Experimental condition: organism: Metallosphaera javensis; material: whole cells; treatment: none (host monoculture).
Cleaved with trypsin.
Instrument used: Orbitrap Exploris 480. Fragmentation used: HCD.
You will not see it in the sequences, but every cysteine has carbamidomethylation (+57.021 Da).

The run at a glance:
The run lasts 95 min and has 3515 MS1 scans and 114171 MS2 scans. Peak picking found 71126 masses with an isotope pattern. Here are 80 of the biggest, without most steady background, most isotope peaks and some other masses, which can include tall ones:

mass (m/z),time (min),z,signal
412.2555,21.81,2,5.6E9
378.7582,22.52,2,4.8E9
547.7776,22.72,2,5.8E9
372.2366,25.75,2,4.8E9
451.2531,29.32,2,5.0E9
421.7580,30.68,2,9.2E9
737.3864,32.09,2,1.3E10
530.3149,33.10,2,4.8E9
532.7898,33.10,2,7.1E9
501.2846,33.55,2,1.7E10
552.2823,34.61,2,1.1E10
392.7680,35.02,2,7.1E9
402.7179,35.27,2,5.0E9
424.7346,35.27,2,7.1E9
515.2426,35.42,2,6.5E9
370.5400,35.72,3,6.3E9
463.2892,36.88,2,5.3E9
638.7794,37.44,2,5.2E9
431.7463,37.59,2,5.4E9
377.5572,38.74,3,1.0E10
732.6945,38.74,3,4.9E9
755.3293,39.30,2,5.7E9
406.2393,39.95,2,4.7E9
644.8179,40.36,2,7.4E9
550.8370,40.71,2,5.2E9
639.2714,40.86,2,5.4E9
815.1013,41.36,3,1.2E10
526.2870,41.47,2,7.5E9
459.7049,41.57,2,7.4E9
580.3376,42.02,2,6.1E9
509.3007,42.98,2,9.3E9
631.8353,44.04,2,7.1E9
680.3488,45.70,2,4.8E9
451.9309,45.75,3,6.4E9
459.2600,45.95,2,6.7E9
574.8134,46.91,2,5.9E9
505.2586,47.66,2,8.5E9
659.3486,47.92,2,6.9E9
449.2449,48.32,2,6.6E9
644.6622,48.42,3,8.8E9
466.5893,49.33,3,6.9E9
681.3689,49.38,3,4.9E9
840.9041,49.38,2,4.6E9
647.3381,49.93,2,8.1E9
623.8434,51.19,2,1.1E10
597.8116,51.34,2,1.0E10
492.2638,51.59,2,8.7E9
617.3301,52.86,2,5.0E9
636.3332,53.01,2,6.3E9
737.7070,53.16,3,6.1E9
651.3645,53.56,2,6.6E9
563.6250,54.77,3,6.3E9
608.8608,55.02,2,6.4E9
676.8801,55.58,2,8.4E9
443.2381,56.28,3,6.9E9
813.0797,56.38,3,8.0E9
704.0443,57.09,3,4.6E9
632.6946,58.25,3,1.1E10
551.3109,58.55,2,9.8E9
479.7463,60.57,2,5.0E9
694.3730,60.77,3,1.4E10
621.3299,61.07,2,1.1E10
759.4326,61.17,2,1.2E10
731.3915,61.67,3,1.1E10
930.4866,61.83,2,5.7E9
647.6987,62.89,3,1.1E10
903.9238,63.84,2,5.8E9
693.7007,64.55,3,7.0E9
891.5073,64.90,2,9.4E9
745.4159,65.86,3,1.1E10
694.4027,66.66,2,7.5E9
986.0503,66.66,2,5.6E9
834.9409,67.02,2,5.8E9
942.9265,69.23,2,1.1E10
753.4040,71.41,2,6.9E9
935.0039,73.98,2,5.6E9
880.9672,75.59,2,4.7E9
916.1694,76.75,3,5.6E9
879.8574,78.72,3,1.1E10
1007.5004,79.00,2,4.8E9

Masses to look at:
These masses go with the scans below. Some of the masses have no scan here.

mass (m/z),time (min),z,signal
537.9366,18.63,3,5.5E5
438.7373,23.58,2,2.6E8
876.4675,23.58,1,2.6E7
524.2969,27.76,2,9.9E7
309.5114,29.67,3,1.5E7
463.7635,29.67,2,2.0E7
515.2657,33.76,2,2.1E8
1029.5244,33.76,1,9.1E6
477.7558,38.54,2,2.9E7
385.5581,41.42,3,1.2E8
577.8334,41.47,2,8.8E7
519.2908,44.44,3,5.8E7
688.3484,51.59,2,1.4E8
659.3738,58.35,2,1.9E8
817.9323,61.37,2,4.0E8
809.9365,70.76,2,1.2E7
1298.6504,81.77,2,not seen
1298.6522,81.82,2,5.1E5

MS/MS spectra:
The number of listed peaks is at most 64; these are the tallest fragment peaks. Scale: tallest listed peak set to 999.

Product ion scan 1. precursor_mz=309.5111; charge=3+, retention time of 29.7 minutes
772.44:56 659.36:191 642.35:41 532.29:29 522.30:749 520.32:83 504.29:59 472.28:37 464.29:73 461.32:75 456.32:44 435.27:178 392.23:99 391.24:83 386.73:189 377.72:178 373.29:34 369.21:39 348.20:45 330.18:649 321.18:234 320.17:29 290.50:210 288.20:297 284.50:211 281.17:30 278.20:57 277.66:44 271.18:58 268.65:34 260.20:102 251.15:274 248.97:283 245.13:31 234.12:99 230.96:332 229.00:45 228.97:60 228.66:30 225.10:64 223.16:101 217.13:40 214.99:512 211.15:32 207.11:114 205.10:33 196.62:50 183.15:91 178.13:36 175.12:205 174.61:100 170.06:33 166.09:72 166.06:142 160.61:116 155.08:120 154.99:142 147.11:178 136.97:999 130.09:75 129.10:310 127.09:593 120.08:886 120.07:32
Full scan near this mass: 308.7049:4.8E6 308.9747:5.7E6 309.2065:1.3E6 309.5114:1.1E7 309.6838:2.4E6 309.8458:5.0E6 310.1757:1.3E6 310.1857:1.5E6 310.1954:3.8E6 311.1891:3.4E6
Annotation: 175.12 is y1, 288.20 is y2, 435.27 is y3, 522.30 is y4, 659.36 is y5, 330.18 is y5²⁺, 772.44 is y6, 386.73 is y6²⁺, 290.50 is y7³⁺, 155.08 is b2, 271.18 is y2-NH3, 504.29 is y4-H2O, 321.18 is y5-H2O²⁺, 377.72 is y6-H2O²⁺, 127.09 is a2, 183.15 is internal PL-CO, 211.15 is internal PL, 223.16 is internal LH-CO, 225.10 is internal HS, 251.15 is internal LH, 348.20 is internal PLH, 120.08 is imm. F
Matches:
  GPLHSFLR | 0.99

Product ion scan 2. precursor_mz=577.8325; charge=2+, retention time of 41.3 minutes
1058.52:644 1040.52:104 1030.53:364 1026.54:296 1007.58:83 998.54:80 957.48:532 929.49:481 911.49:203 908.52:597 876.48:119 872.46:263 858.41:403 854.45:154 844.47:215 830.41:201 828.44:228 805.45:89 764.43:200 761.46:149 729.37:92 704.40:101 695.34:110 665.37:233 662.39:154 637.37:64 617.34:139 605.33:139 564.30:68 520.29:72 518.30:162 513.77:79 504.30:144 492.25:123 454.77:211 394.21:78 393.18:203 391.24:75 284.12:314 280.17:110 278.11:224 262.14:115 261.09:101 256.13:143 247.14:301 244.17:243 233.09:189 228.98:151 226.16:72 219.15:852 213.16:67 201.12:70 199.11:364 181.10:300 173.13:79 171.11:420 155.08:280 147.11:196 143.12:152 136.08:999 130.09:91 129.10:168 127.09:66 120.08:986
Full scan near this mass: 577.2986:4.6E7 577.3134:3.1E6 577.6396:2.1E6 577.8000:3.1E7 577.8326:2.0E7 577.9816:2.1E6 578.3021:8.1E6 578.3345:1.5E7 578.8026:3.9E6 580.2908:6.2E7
Annotation: 147.11 is y1, 244.17 is y2, 391.24 is y3, 520.29 is y4, 662.39 is y5, 761.46 is y6, 908.52 is y7, 454.77 is y7²⁺, 1007.58 is y8, 504.30 is y8²⁺, 247.14 is b2, 394.21 is b3, 764.43 is b6, 911.49 is b7, 129.10 is y1-H2O, 130.09 is y1-NH3, 226.16 is y2-H2O, 219.15 is a2, 518.30 is internal FVK(me)E, 120.08 is imm. F
Matches:
  FVFVK(me)EFPK | 0.85

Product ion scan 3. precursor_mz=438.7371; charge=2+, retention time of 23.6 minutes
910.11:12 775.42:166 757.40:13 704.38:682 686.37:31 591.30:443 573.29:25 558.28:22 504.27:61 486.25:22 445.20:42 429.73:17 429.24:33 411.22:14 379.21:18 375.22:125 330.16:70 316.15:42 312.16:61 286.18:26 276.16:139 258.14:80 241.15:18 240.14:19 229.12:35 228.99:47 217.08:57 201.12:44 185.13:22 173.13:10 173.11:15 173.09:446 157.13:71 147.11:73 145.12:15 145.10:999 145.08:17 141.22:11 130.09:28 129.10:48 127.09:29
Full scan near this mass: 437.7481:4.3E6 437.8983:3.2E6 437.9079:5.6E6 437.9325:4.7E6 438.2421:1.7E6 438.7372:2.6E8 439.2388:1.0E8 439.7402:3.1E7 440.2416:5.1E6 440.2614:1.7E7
Annotation: 147.11 is y1, 276.16 is y2, 375.22 is y3, 504.27 is y4, 591.30 is y5, 704.38 is y6, 775.42 is y7, 173.09 is b2, 286.18 is b3, 129.10 is y1-H2O, 130.09 is y1-NH3, 258.14 is y2-H2O, 486.25 is y4-H2O, 573.29 is y5-H2O, 686.37 is y6-H2O, 379.21 is y7-H2O²⁺, 145.10 is a2, 429.73 is parent-H2O²⁺, 157.13 is internal AL-CO, 173.13 is internal LS-CO, 185.13 is internal AL, 201.12 is internal LS, 217.08 is internal SE, 229.12 is internal EV, 312.16 is internal LSE-H2O, 316.15 is internal SEV, 330.16 is internal LSE, 429.24 is internal LSEV, 445.20 is internal SEVE
Matches:
  TALSEVEK | 0.99

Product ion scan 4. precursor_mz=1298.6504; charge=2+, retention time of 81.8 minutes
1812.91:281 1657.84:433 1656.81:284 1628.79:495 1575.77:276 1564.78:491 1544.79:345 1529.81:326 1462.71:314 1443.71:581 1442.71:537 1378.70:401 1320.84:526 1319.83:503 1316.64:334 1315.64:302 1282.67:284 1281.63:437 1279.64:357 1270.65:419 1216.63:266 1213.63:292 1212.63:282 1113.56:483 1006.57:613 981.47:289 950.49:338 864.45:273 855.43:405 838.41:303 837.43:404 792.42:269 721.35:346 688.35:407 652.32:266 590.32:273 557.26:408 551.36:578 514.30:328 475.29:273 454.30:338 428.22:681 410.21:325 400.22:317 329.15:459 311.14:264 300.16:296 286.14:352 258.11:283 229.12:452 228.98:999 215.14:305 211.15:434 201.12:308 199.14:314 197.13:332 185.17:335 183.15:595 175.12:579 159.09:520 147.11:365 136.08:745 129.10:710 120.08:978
Annotation: 147.11 is y1, 475.29 is y4, 590.32 is y5, 721.35 is y6, 981.47 is y8, 1279.64 is y11, 1442.71 is y12, 1628.79 is y13, 1812.91 is y15, 258.11 is b3, 329.15 is b4, 428.22 is b5, 557.26 is b6, 855.43 is b9, 129.10 is y1-H2O, 1378.70 is y12-CH4SO, 1564.78 is y13-CH4SO, 311.14 is b4-H2O, 410.21 is b5-H2O, 950.49 is b10-H2O, 400.22 is a5, 300.16 is internal AVE, 136.08 is imm. Y, 159.09 is imm. W, 1443.71 is y12+i
Matches:
  EGAAVEINALWYNALM(ox)IMDQISK | 0.85

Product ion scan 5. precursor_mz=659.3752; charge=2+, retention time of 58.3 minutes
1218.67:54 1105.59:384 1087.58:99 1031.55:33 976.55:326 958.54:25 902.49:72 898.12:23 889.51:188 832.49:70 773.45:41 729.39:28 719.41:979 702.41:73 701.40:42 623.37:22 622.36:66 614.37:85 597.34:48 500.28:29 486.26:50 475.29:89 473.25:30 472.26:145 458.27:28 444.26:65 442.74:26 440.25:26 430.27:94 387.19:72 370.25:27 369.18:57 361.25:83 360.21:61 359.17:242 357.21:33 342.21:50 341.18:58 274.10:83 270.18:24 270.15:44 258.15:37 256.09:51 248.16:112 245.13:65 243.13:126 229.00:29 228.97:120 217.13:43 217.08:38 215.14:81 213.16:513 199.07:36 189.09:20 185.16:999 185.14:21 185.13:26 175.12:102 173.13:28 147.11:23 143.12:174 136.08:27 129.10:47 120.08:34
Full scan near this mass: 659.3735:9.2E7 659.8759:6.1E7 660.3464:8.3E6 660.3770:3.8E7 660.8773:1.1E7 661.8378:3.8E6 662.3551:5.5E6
Annotation: 248.16 is y2, 361.25 is y3, 475.29 is y4, 622.36 is y5, 719.41 is y6, 360.21 is y6²⁺, 832.49 is y7, 889.51 is y8, 976.55 is y9, 1105.59 is y10, 1218.67 is y11, 213.16 is b2, 342.21 is b3, 486.26 is b5, 458.27 is y4-NH3, 701.40 is y6-H2O, 958.54 is y9-H2O, 1087.58 is y10-H2O, 185.16 is a2, 189.09 is internal ES-CO, 199.07 is internal ES-H2O, 215.14 is internal LE-CO, 217.08 is internal ES, 217.13 is internal PF-CO, 243.13 is internal LE, 245.13 is internal PF, 256.09 is internal ESG-H2O, 274.10 is internal ESG, 359.17 is internal PFN, 370.25 is internal NLK(me), 387.19 is internal LESG, 472.26 is internal LPFN, 614.37 is internal PFNLK(me), 120.08 is imm. F
Matches:
  VLESGLPFNLK(me)S | 0.90

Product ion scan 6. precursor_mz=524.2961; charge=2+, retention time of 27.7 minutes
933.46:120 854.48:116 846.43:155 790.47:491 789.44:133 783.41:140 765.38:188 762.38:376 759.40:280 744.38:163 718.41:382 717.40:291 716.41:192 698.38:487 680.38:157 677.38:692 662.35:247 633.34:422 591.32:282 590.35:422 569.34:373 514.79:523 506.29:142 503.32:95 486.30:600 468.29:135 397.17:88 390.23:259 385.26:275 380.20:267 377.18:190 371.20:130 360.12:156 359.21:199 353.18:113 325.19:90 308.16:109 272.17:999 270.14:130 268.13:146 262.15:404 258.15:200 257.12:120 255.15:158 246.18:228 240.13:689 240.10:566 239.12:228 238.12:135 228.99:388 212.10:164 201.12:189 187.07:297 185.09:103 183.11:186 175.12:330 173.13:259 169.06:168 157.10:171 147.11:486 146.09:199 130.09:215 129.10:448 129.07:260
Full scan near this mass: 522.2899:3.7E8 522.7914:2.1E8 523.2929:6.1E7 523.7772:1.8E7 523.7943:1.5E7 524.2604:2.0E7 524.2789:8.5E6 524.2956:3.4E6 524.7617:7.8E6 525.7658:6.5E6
Annotation: 147.11 is y1, 246.18 is y2, 390.23 is y4, 503.32 is y5, 590.35 is y6, 677.38 is y7, 790.47 is y8, 257.12 is b2, 129.10 is y1-H2O, 130.09 is y1-NH3, 239.12 is b2-H2O, 240.10 is b2-NH3, 353.18 is b3-NH3, 783.41 is b8-H2O, 514.79 is parent-H2O²⁺, 240.13 is internal SLG-H2O, 258.15 is internal SLG
Matches:
  QQLSSLGSVK as its M+1 isotope | 0.99

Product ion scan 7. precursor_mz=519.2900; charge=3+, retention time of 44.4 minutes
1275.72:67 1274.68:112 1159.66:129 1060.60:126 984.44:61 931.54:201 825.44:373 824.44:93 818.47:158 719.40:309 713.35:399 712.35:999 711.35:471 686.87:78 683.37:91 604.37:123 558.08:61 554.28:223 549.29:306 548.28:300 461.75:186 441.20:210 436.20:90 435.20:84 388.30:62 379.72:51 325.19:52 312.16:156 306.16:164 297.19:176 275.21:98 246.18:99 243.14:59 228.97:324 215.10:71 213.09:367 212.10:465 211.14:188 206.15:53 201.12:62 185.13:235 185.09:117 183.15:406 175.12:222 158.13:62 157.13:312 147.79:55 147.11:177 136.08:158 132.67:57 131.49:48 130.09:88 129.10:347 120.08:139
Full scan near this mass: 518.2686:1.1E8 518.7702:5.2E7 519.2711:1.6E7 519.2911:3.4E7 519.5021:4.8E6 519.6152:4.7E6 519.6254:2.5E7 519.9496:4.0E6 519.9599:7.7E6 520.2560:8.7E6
Annotation: 147.11 is y1, 275.21 is y2, 388.30 is y3, 604.37 is y5, 719.40 is y6, 818.47 is y7, 931.54 is y8, 1060.60 is y9, 1159.66 is y10, 1274.68 is y11, 185.13 is b2, 129.10 is y1-H2O, 130.09 is y1-NH3, 157.13 is a2, 312.16 is internal PDV, 441.20 is internal PDVE, 554.28 is internal PDVEL, 158.13 is a2+i
Matches:
  IAPDVELVDTDLKK | 0.99

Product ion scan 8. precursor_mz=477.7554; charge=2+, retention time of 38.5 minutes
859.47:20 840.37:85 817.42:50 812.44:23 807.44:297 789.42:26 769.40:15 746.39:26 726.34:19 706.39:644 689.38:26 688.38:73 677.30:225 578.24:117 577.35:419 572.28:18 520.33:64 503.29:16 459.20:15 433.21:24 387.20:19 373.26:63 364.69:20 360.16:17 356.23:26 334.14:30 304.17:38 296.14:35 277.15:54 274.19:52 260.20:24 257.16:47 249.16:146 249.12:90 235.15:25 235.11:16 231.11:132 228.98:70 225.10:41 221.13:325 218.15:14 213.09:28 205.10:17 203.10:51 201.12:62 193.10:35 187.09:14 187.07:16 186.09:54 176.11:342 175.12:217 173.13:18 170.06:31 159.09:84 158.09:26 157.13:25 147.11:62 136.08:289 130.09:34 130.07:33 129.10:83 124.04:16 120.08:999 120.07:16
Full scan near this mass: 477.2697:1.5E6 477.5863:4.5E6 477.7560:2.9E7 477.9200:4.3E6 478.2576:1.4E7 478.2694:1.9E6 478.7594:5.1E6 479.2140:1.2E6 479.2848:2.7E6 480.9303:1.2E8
Annotation: 175.12 is y1, 274.19 is y2, 373.26 is y3, 520.33 is y4, 577.35 is y5, 706.39 is y6, 807.44 is y7, 249.12 is b2, 158.09 is y1-NH3, 257.16 is y2-NH3, 356.23 is y3-NH3, 688.38 is y6-H2O, 789.42 is y7-H2O, 231.11 is b2-H2O, 360.16 is b3-H2O, 221.13 is a2, 187.07 is internal EG, 205.10 is internal GF, 304.17 is internal GFV, 334.14 is internal EGF, 433.21 is internal EGFV, 120.08 is imm. F
Matches:
  FTEGFVVR | 0.99

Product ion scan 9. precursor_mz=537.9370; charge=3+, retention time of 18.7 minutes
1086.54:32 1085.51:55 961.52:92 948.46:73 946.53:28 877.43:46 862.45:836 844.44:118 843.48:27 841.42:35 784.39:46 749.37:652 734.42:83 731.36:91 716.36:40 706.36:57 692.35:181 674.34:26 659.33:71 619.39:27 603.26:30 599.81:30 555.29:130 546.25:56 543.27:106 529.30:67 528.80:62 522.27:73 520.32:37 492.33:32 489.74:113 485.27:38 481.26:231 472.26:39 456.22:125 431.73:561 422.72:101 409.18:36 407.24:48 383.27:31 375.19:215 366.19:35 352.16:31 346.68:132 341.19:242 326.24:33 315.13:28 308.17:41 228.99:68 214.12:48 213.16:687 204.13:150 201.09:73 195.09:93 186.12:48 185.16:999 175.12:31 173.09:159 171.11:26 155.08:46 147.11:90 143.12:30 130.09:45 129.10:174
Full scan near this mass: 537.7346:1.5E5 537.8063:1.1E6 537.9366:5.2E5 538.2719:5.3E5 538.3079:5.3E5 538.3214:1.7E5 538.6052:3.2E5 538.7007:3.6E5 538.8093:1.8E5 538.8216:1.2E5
Annotation: 147.11 is y1, 877.43 is y8, 948.46 is y9, 1085.51 is y10, 543.27 is y10²⁺, 599.81 is y11²⁺, 706.36 is y13²⁺, 201.09 is b2, 315.13 is b3, 129.10 is y1-H2O, 130.09 is y1-NH3, 173.09 is a2
Matches:
  AENVIHASDAEEKAK | 0.90

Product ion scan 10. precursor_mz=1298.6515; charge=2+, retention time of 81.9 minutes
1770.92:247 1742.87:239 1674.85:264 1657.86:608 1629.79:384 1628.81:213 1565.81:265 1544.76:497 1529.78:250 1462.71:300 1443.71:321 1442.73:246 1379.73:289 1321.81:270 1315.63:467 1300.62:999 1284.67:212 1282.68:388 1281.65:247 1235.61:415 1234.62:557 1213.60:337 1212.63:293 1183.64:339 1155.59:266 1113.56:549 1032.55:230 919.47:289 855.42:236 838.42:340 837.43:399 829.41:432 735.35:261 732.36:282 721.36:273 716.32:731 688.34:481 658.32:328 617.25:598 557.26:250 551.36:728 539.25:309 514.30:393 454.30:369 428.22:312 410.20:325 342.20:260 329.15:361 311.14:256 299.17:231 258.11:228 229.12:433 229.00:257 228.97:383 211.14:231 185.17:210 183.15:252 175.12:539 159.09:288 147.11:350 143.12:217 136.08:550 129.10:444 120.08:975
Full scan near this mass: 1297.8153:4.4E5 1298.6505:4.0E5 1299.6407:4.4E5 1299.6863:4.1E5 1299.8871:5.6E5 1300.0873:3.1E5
The same precursor as scan 4 and at about the same time. Shared peaks include scan 4's b3, b4, b5, b6, b9, y1 and y6.
Annotation: 147.11 is y1, 721.36 is y6, 258.11 is b3, 329.15 is b4, 428.22 is b5, 557.26 is b6, 855.42 is b9, 129.10 is y1-H2O, 311.14 is b4-H2O, 410.20 is b5-H2O, 539.25 is b6-H2O, 1300.62 is b12-NH3, 299.17 is internal INA, 342.20 is internal VEI, 136.08 is imm. Y, 159.09 is imm. W
Matches:
  EGAAVEINALWYNALM(ox)IMDQISK | 0.90

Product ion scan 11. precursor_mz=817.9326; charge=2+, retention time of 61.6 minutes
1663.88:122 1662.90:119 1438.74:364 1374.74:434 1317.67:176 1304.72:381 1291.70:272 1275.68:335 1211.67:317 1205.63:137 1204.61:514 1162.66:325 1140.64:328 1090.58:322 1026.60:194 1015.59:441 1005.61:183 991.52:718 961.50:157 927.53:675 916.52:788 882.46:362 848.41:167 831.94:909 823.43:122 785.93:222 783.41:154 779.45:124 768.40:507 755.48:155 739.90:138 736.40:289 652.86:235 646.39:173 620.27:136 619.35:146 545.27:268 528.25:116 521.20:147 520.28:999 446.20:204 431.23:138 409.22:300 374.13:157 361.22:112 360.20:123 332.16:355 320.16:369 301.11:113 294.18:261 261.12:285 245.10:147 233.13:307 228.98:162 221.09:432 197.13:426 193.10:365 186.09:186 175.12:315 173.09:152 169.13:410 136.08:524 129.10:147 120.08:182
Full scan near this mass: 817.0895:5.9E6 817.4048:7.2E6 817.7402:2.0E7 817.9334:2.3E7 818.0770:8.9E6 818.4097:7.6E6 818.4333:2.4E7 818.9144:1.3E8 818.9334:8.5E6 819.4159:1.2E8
Annotation: none made
Matches: no reliable match

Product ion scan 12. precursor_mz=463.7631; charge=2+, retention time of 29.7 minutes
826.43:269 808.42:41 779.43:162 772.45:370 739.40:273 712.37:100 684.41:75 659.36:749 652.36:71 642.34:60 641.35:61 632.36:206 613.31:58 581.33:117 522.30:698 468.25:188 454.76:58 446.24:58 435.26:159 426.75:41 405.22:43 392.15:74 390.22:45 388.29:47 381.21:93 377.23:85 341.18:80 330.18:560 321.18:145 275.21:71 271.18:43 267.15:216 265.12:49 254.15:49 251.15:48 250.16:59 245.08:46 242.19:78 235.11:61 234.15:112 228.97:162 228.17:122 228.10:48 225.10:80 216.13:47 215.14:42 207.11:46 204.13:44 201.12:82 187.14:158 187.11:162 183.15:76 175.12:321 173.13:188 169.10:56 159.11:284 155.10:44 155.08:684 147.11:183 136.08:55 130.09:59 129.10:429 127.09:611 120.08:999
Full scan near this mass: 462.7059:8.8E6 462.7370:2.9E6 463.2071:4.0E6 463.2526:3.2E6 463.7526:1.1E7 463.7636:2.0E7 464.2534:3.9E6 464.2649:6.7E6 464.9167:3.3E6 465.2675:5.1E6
Same neutral mass as scan 1, in a different charge state and at about the same time. Shared peaks include scan 1's b2, y1, y4, y5, y5²⁺ and y6.
Annotation: 175.12 is y1, 522.30 is y4, 659.36 is y5, 330.18 is y5²⁺, 772.45 is y6, 155.08 is b2, 405.22 is b4, 271.18 is y2-NH3, 641.35 is y5-H2O, 321.18 is y5-H2O²⁺, 250.16 is b3-H2O, 127.09 is a2, 377.23 is a4, 454.76 is parent-H2O²⁺, 207.11 is internal SF-CO, 225.10 is internal HS, 235.11 is internal SF, 251.15 is internal LH, 120.08 is imm. F
Matches:
  GPLHSFLR | 0.98

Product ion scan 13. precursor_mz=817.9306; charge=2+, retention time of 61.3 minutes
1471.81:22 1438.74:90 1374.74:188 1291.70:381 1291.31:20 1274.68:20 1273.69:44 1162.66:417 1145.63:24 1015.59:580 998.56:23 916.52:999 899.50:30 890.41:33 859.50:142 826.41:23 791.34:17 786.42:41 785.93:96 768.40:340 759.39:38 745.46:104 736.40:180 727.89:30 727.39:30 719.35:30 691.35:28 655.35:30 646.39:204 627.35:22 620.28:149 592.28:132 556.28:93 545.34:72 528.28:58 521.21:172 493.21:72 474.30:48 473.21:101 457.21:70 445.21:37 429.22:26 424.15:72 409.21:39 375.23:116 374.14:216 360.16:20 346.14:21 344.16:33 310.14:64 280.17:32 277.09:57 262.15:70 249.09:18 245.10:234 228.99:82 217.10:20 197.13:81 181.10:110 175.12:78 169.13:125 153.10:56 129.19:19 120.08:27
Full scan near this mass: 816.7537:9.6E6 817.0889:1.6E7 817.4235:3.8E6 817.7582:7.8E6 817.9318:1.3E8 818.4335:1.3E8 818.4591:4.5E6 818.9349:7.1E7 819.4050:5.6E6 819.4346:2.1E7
Annotation: 175.12 is y1, 262.15 is y2, 375.23 is y3, 474.30 is y4, 545.34 is y5, 646.39 is y6, 745.46 is y7, 859.50 is y8, 916.52 is y9, 1015.59 is y10, 1162.66 is y11, 1291.70 is y12, 1438.74 is y13, 768.40 is y14²⁺, 197.13 is b2, 344.16 is b3, 473.21 is b4, 620.28 is b5, 719.35 is b6, 890.41 is b8, 899.50 is y9-NH3, 998.56 is y10-NH3, 1145.63 is y11-NH3, 1273.69 is y12-H2O, 1274.68 is y12-NH3, 1374.74 is y13-CH4SO, 736.40 is y14-CH4SO²⁺, 759.39 is y14-H2O²⁺, 280.17 is b3-CH4SO, 409.21 is b4-CH4SO, 556.28 is b5-CH4SO, 826.41 is b8-CH4SO, 169.13 is a2, 445.21 is a4, 592.28 is a5, 691.35 is a6, 785.93 is parent-CH4SO²⁺, 217.10 is internal PM(ox)-CO, 245.10 is internal PM(ox), 249.09 is internal M(ox)E-CO, 277.09 is internal M(ox)E, 374.14 is internal PM(ox)E, 424.15 is internal M(ox)EF, 521.21 is internal PM(ox)EF, 120.08 is imm. F
Matches:
  VPM(ox)EFVGNVTAVLSR | 0.99

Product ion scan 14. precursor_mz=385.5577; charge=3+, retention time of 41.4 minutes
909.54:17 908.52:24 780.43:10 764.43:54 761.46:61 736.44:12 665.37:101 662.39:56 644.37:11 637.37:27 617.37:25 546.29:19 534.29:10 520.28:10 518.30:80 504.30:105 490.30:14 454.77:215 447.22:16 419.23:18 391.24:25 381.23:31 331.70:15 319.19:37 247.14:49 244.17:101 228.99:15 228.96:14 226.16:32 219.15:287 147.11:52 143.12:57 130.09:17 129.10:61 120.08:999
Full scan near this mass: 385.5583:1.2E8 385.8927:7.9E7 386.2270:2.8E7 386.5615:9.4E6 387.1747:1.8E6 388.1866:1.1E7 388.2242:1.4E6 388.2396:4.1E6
Same neutral mass as scan 2, in a different charge state and at about the same time. The peaks in common include that scan's y2, y3, y4, y5, y6, y7, y7²⁺ and y8²⁺.
Annotation: 147.11 is y1, 244.17 is y2, 391.24 is y3, 520.28 is y4, 662.39 is y5, 331.70 is y5²⁺, 761.46 is y6, 381.23 is y6²⁺, 908.52 is y7, 454.77 is y7²⁺, 504.30 is y8²⁺, 247.14 is b2, 764.43 is b6, 129.10 is y1-H2O, 130.09 is y1-NH3, 226.16 is y2-H2O, 644.37 is y5-H2O, 219.15 is a2, 419.23 is internal K(me)EF, 518.30 is internal FVK(me)E, 120.08 is imm. F
Matches:
  FVFVK(me)EFPK | 0.55
  FVFVKE(me)FPK | 0.35
The doubt is over which residue is modified.

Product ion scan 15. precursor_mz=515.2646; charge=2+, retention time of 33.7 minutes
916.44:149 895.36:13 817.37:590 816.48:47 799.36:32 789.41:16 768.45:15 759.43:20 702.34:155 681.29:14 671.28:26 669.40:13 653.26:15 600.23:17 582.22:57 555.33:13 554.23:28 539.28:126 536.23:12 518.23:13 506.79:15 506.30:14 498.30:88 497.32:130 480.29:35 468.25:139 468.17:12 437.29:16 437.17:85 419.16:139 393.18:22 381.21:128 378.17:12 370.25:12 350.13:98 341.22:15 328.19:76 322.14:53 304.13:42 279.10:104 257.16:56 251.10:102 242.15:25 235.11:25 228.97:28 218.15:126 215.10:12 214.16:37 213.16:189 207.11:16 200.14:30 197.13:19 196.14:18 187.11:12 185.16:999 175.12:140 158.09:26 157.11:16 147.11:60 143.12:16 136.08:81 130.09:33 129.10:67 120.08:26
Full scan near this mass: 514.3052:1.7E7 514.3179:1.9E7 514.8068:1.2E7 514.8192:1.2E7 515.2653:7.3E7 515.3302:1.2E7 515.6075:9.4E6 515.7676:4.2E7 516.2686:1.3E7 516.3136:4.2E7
Annotation: 147.11 is y1, 218.15 is y2, 381.21 is y3, 468.25 is y4, 539.28 is y5, 702.34 is y6, 817.37 is y7, 916.44 is y8, 213.16 is b2, 328.19 is b3, 129.10 is y1-H2O, 130.09 is y1-NH3, 200.14 is y2-H2O, 799.36 is y7-H2O, 185.16 is a2, 187.11 is internal VD-CO, 207.11 is internal YA-CO, 215.10 is internal VD, 235.11 is internal YA, 251.10 is internal SY, 279.10 is internal DY, 304.13 is internal YAS-H2O, 322.14 is internal YAS, 350.13 is internal DYA, 378.17 is internal VDY, 393.18 is internal ASYA, 437.17 is internal DYAS, 136.08 is imm. Y
Matches:
  LVDYASYAK | 0.99

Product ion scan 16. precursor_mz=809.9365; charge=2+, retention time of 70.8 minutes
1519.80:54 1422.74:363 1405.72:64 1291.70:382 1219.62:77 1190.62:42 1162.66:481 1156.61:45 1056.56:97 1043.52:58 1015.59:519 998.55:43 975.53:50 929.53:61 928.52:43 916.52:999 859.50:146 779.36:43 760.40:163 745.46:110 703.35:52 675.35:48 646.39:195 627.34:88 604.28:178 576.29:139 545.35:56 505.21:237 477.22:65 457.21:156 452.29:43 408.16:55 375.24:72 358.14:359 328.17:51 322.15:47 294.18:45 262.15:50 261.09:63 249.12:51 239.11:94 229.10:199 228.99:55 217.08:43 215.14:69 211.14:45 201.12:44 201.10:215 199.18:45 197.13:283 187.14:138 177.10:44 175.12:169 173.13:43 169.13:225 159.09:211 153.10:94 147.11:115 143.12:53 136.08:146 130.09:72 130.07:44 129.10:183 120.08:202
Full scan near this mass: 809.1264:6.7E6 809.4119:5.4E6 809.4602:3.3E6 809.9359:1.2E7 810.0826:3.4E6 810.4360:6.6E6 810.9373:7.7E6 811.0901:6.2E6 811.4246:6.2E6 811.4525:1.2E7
Relative to scan 13, the neutral mass is about 15.99 Da lighter. The peaks in common include that scan's y3, y6, y7, y8, y9, y10, y11 and y12. Moved by the same mass: scan 13's b3 to 328.17, b4 to 457.21, b5 to 604.28, b6 to 703.35, y13 to 1422.74.
Annotation: 175.12 is y1, 262.15 is y2, 375.24 is y3, 646.39 is y6, 745.46 is y7, 859.50 is y8, 916.52 is y9, 1015.59 is y10, 1162.66 is y11, 1291.70 is y12, 1422.74 is y13, 1519.80 is y14, 760.40 is y14²⁺, 197.13 is b2, 328.17 is b3, 457.21 is b4, 604.28 is b5, 703.35 is b6, 1405.72 is y13-NH3, 169.13 is a2, 576.29 is a5, 675.35 is a6, 173.13 is internal VT-CO, 201.10 is internal PM-CO, 201.12 is internal VT, 229.10 is internal PM, 261.09 is internal ME, 358.14 is internal PME, 408.16 is internal MEF, 505.21 is internal PMEF, 120.08 is imm. F
Matches:
  VPMEFVGNVTAVLSR | 0.99

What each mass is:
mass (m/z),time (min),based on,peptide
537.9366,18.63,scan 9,AENVIHASDAEEKAK
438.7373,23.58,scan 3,TALSEVEK
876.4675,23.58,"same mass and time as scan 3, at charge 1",TALSEVEK
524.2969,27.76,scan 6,QQLSSLGSVK as its M+1 isotope
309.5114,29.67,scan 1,GPLHSFLR
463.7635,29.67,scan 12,GPLHSFLR
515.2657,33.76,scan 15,LVDYASYAK
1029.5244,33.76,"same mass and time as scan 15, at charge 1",LVDYASYAK
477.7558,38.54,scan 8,FTEGFVVR
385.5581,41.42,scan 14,FVFVK(me)EFPK (site uncertain)
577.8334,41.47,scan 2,FVFVK(me)EFPK
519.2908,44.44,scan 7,IAPDVELVDTDLKK
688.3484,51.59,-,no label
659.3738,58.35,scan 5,VLESGLPFNLK(me)S
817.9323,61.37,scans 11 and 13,VPM(ox)EFVGNVTAVLSR
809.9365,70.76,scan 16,VPMEFVGNVTAVLSR
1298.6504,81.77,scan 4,EGAAVEINALWYNALM(ox)IMDQISK
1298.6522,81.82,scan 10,EGAAVEINALWYNALM(ox)IMDQISK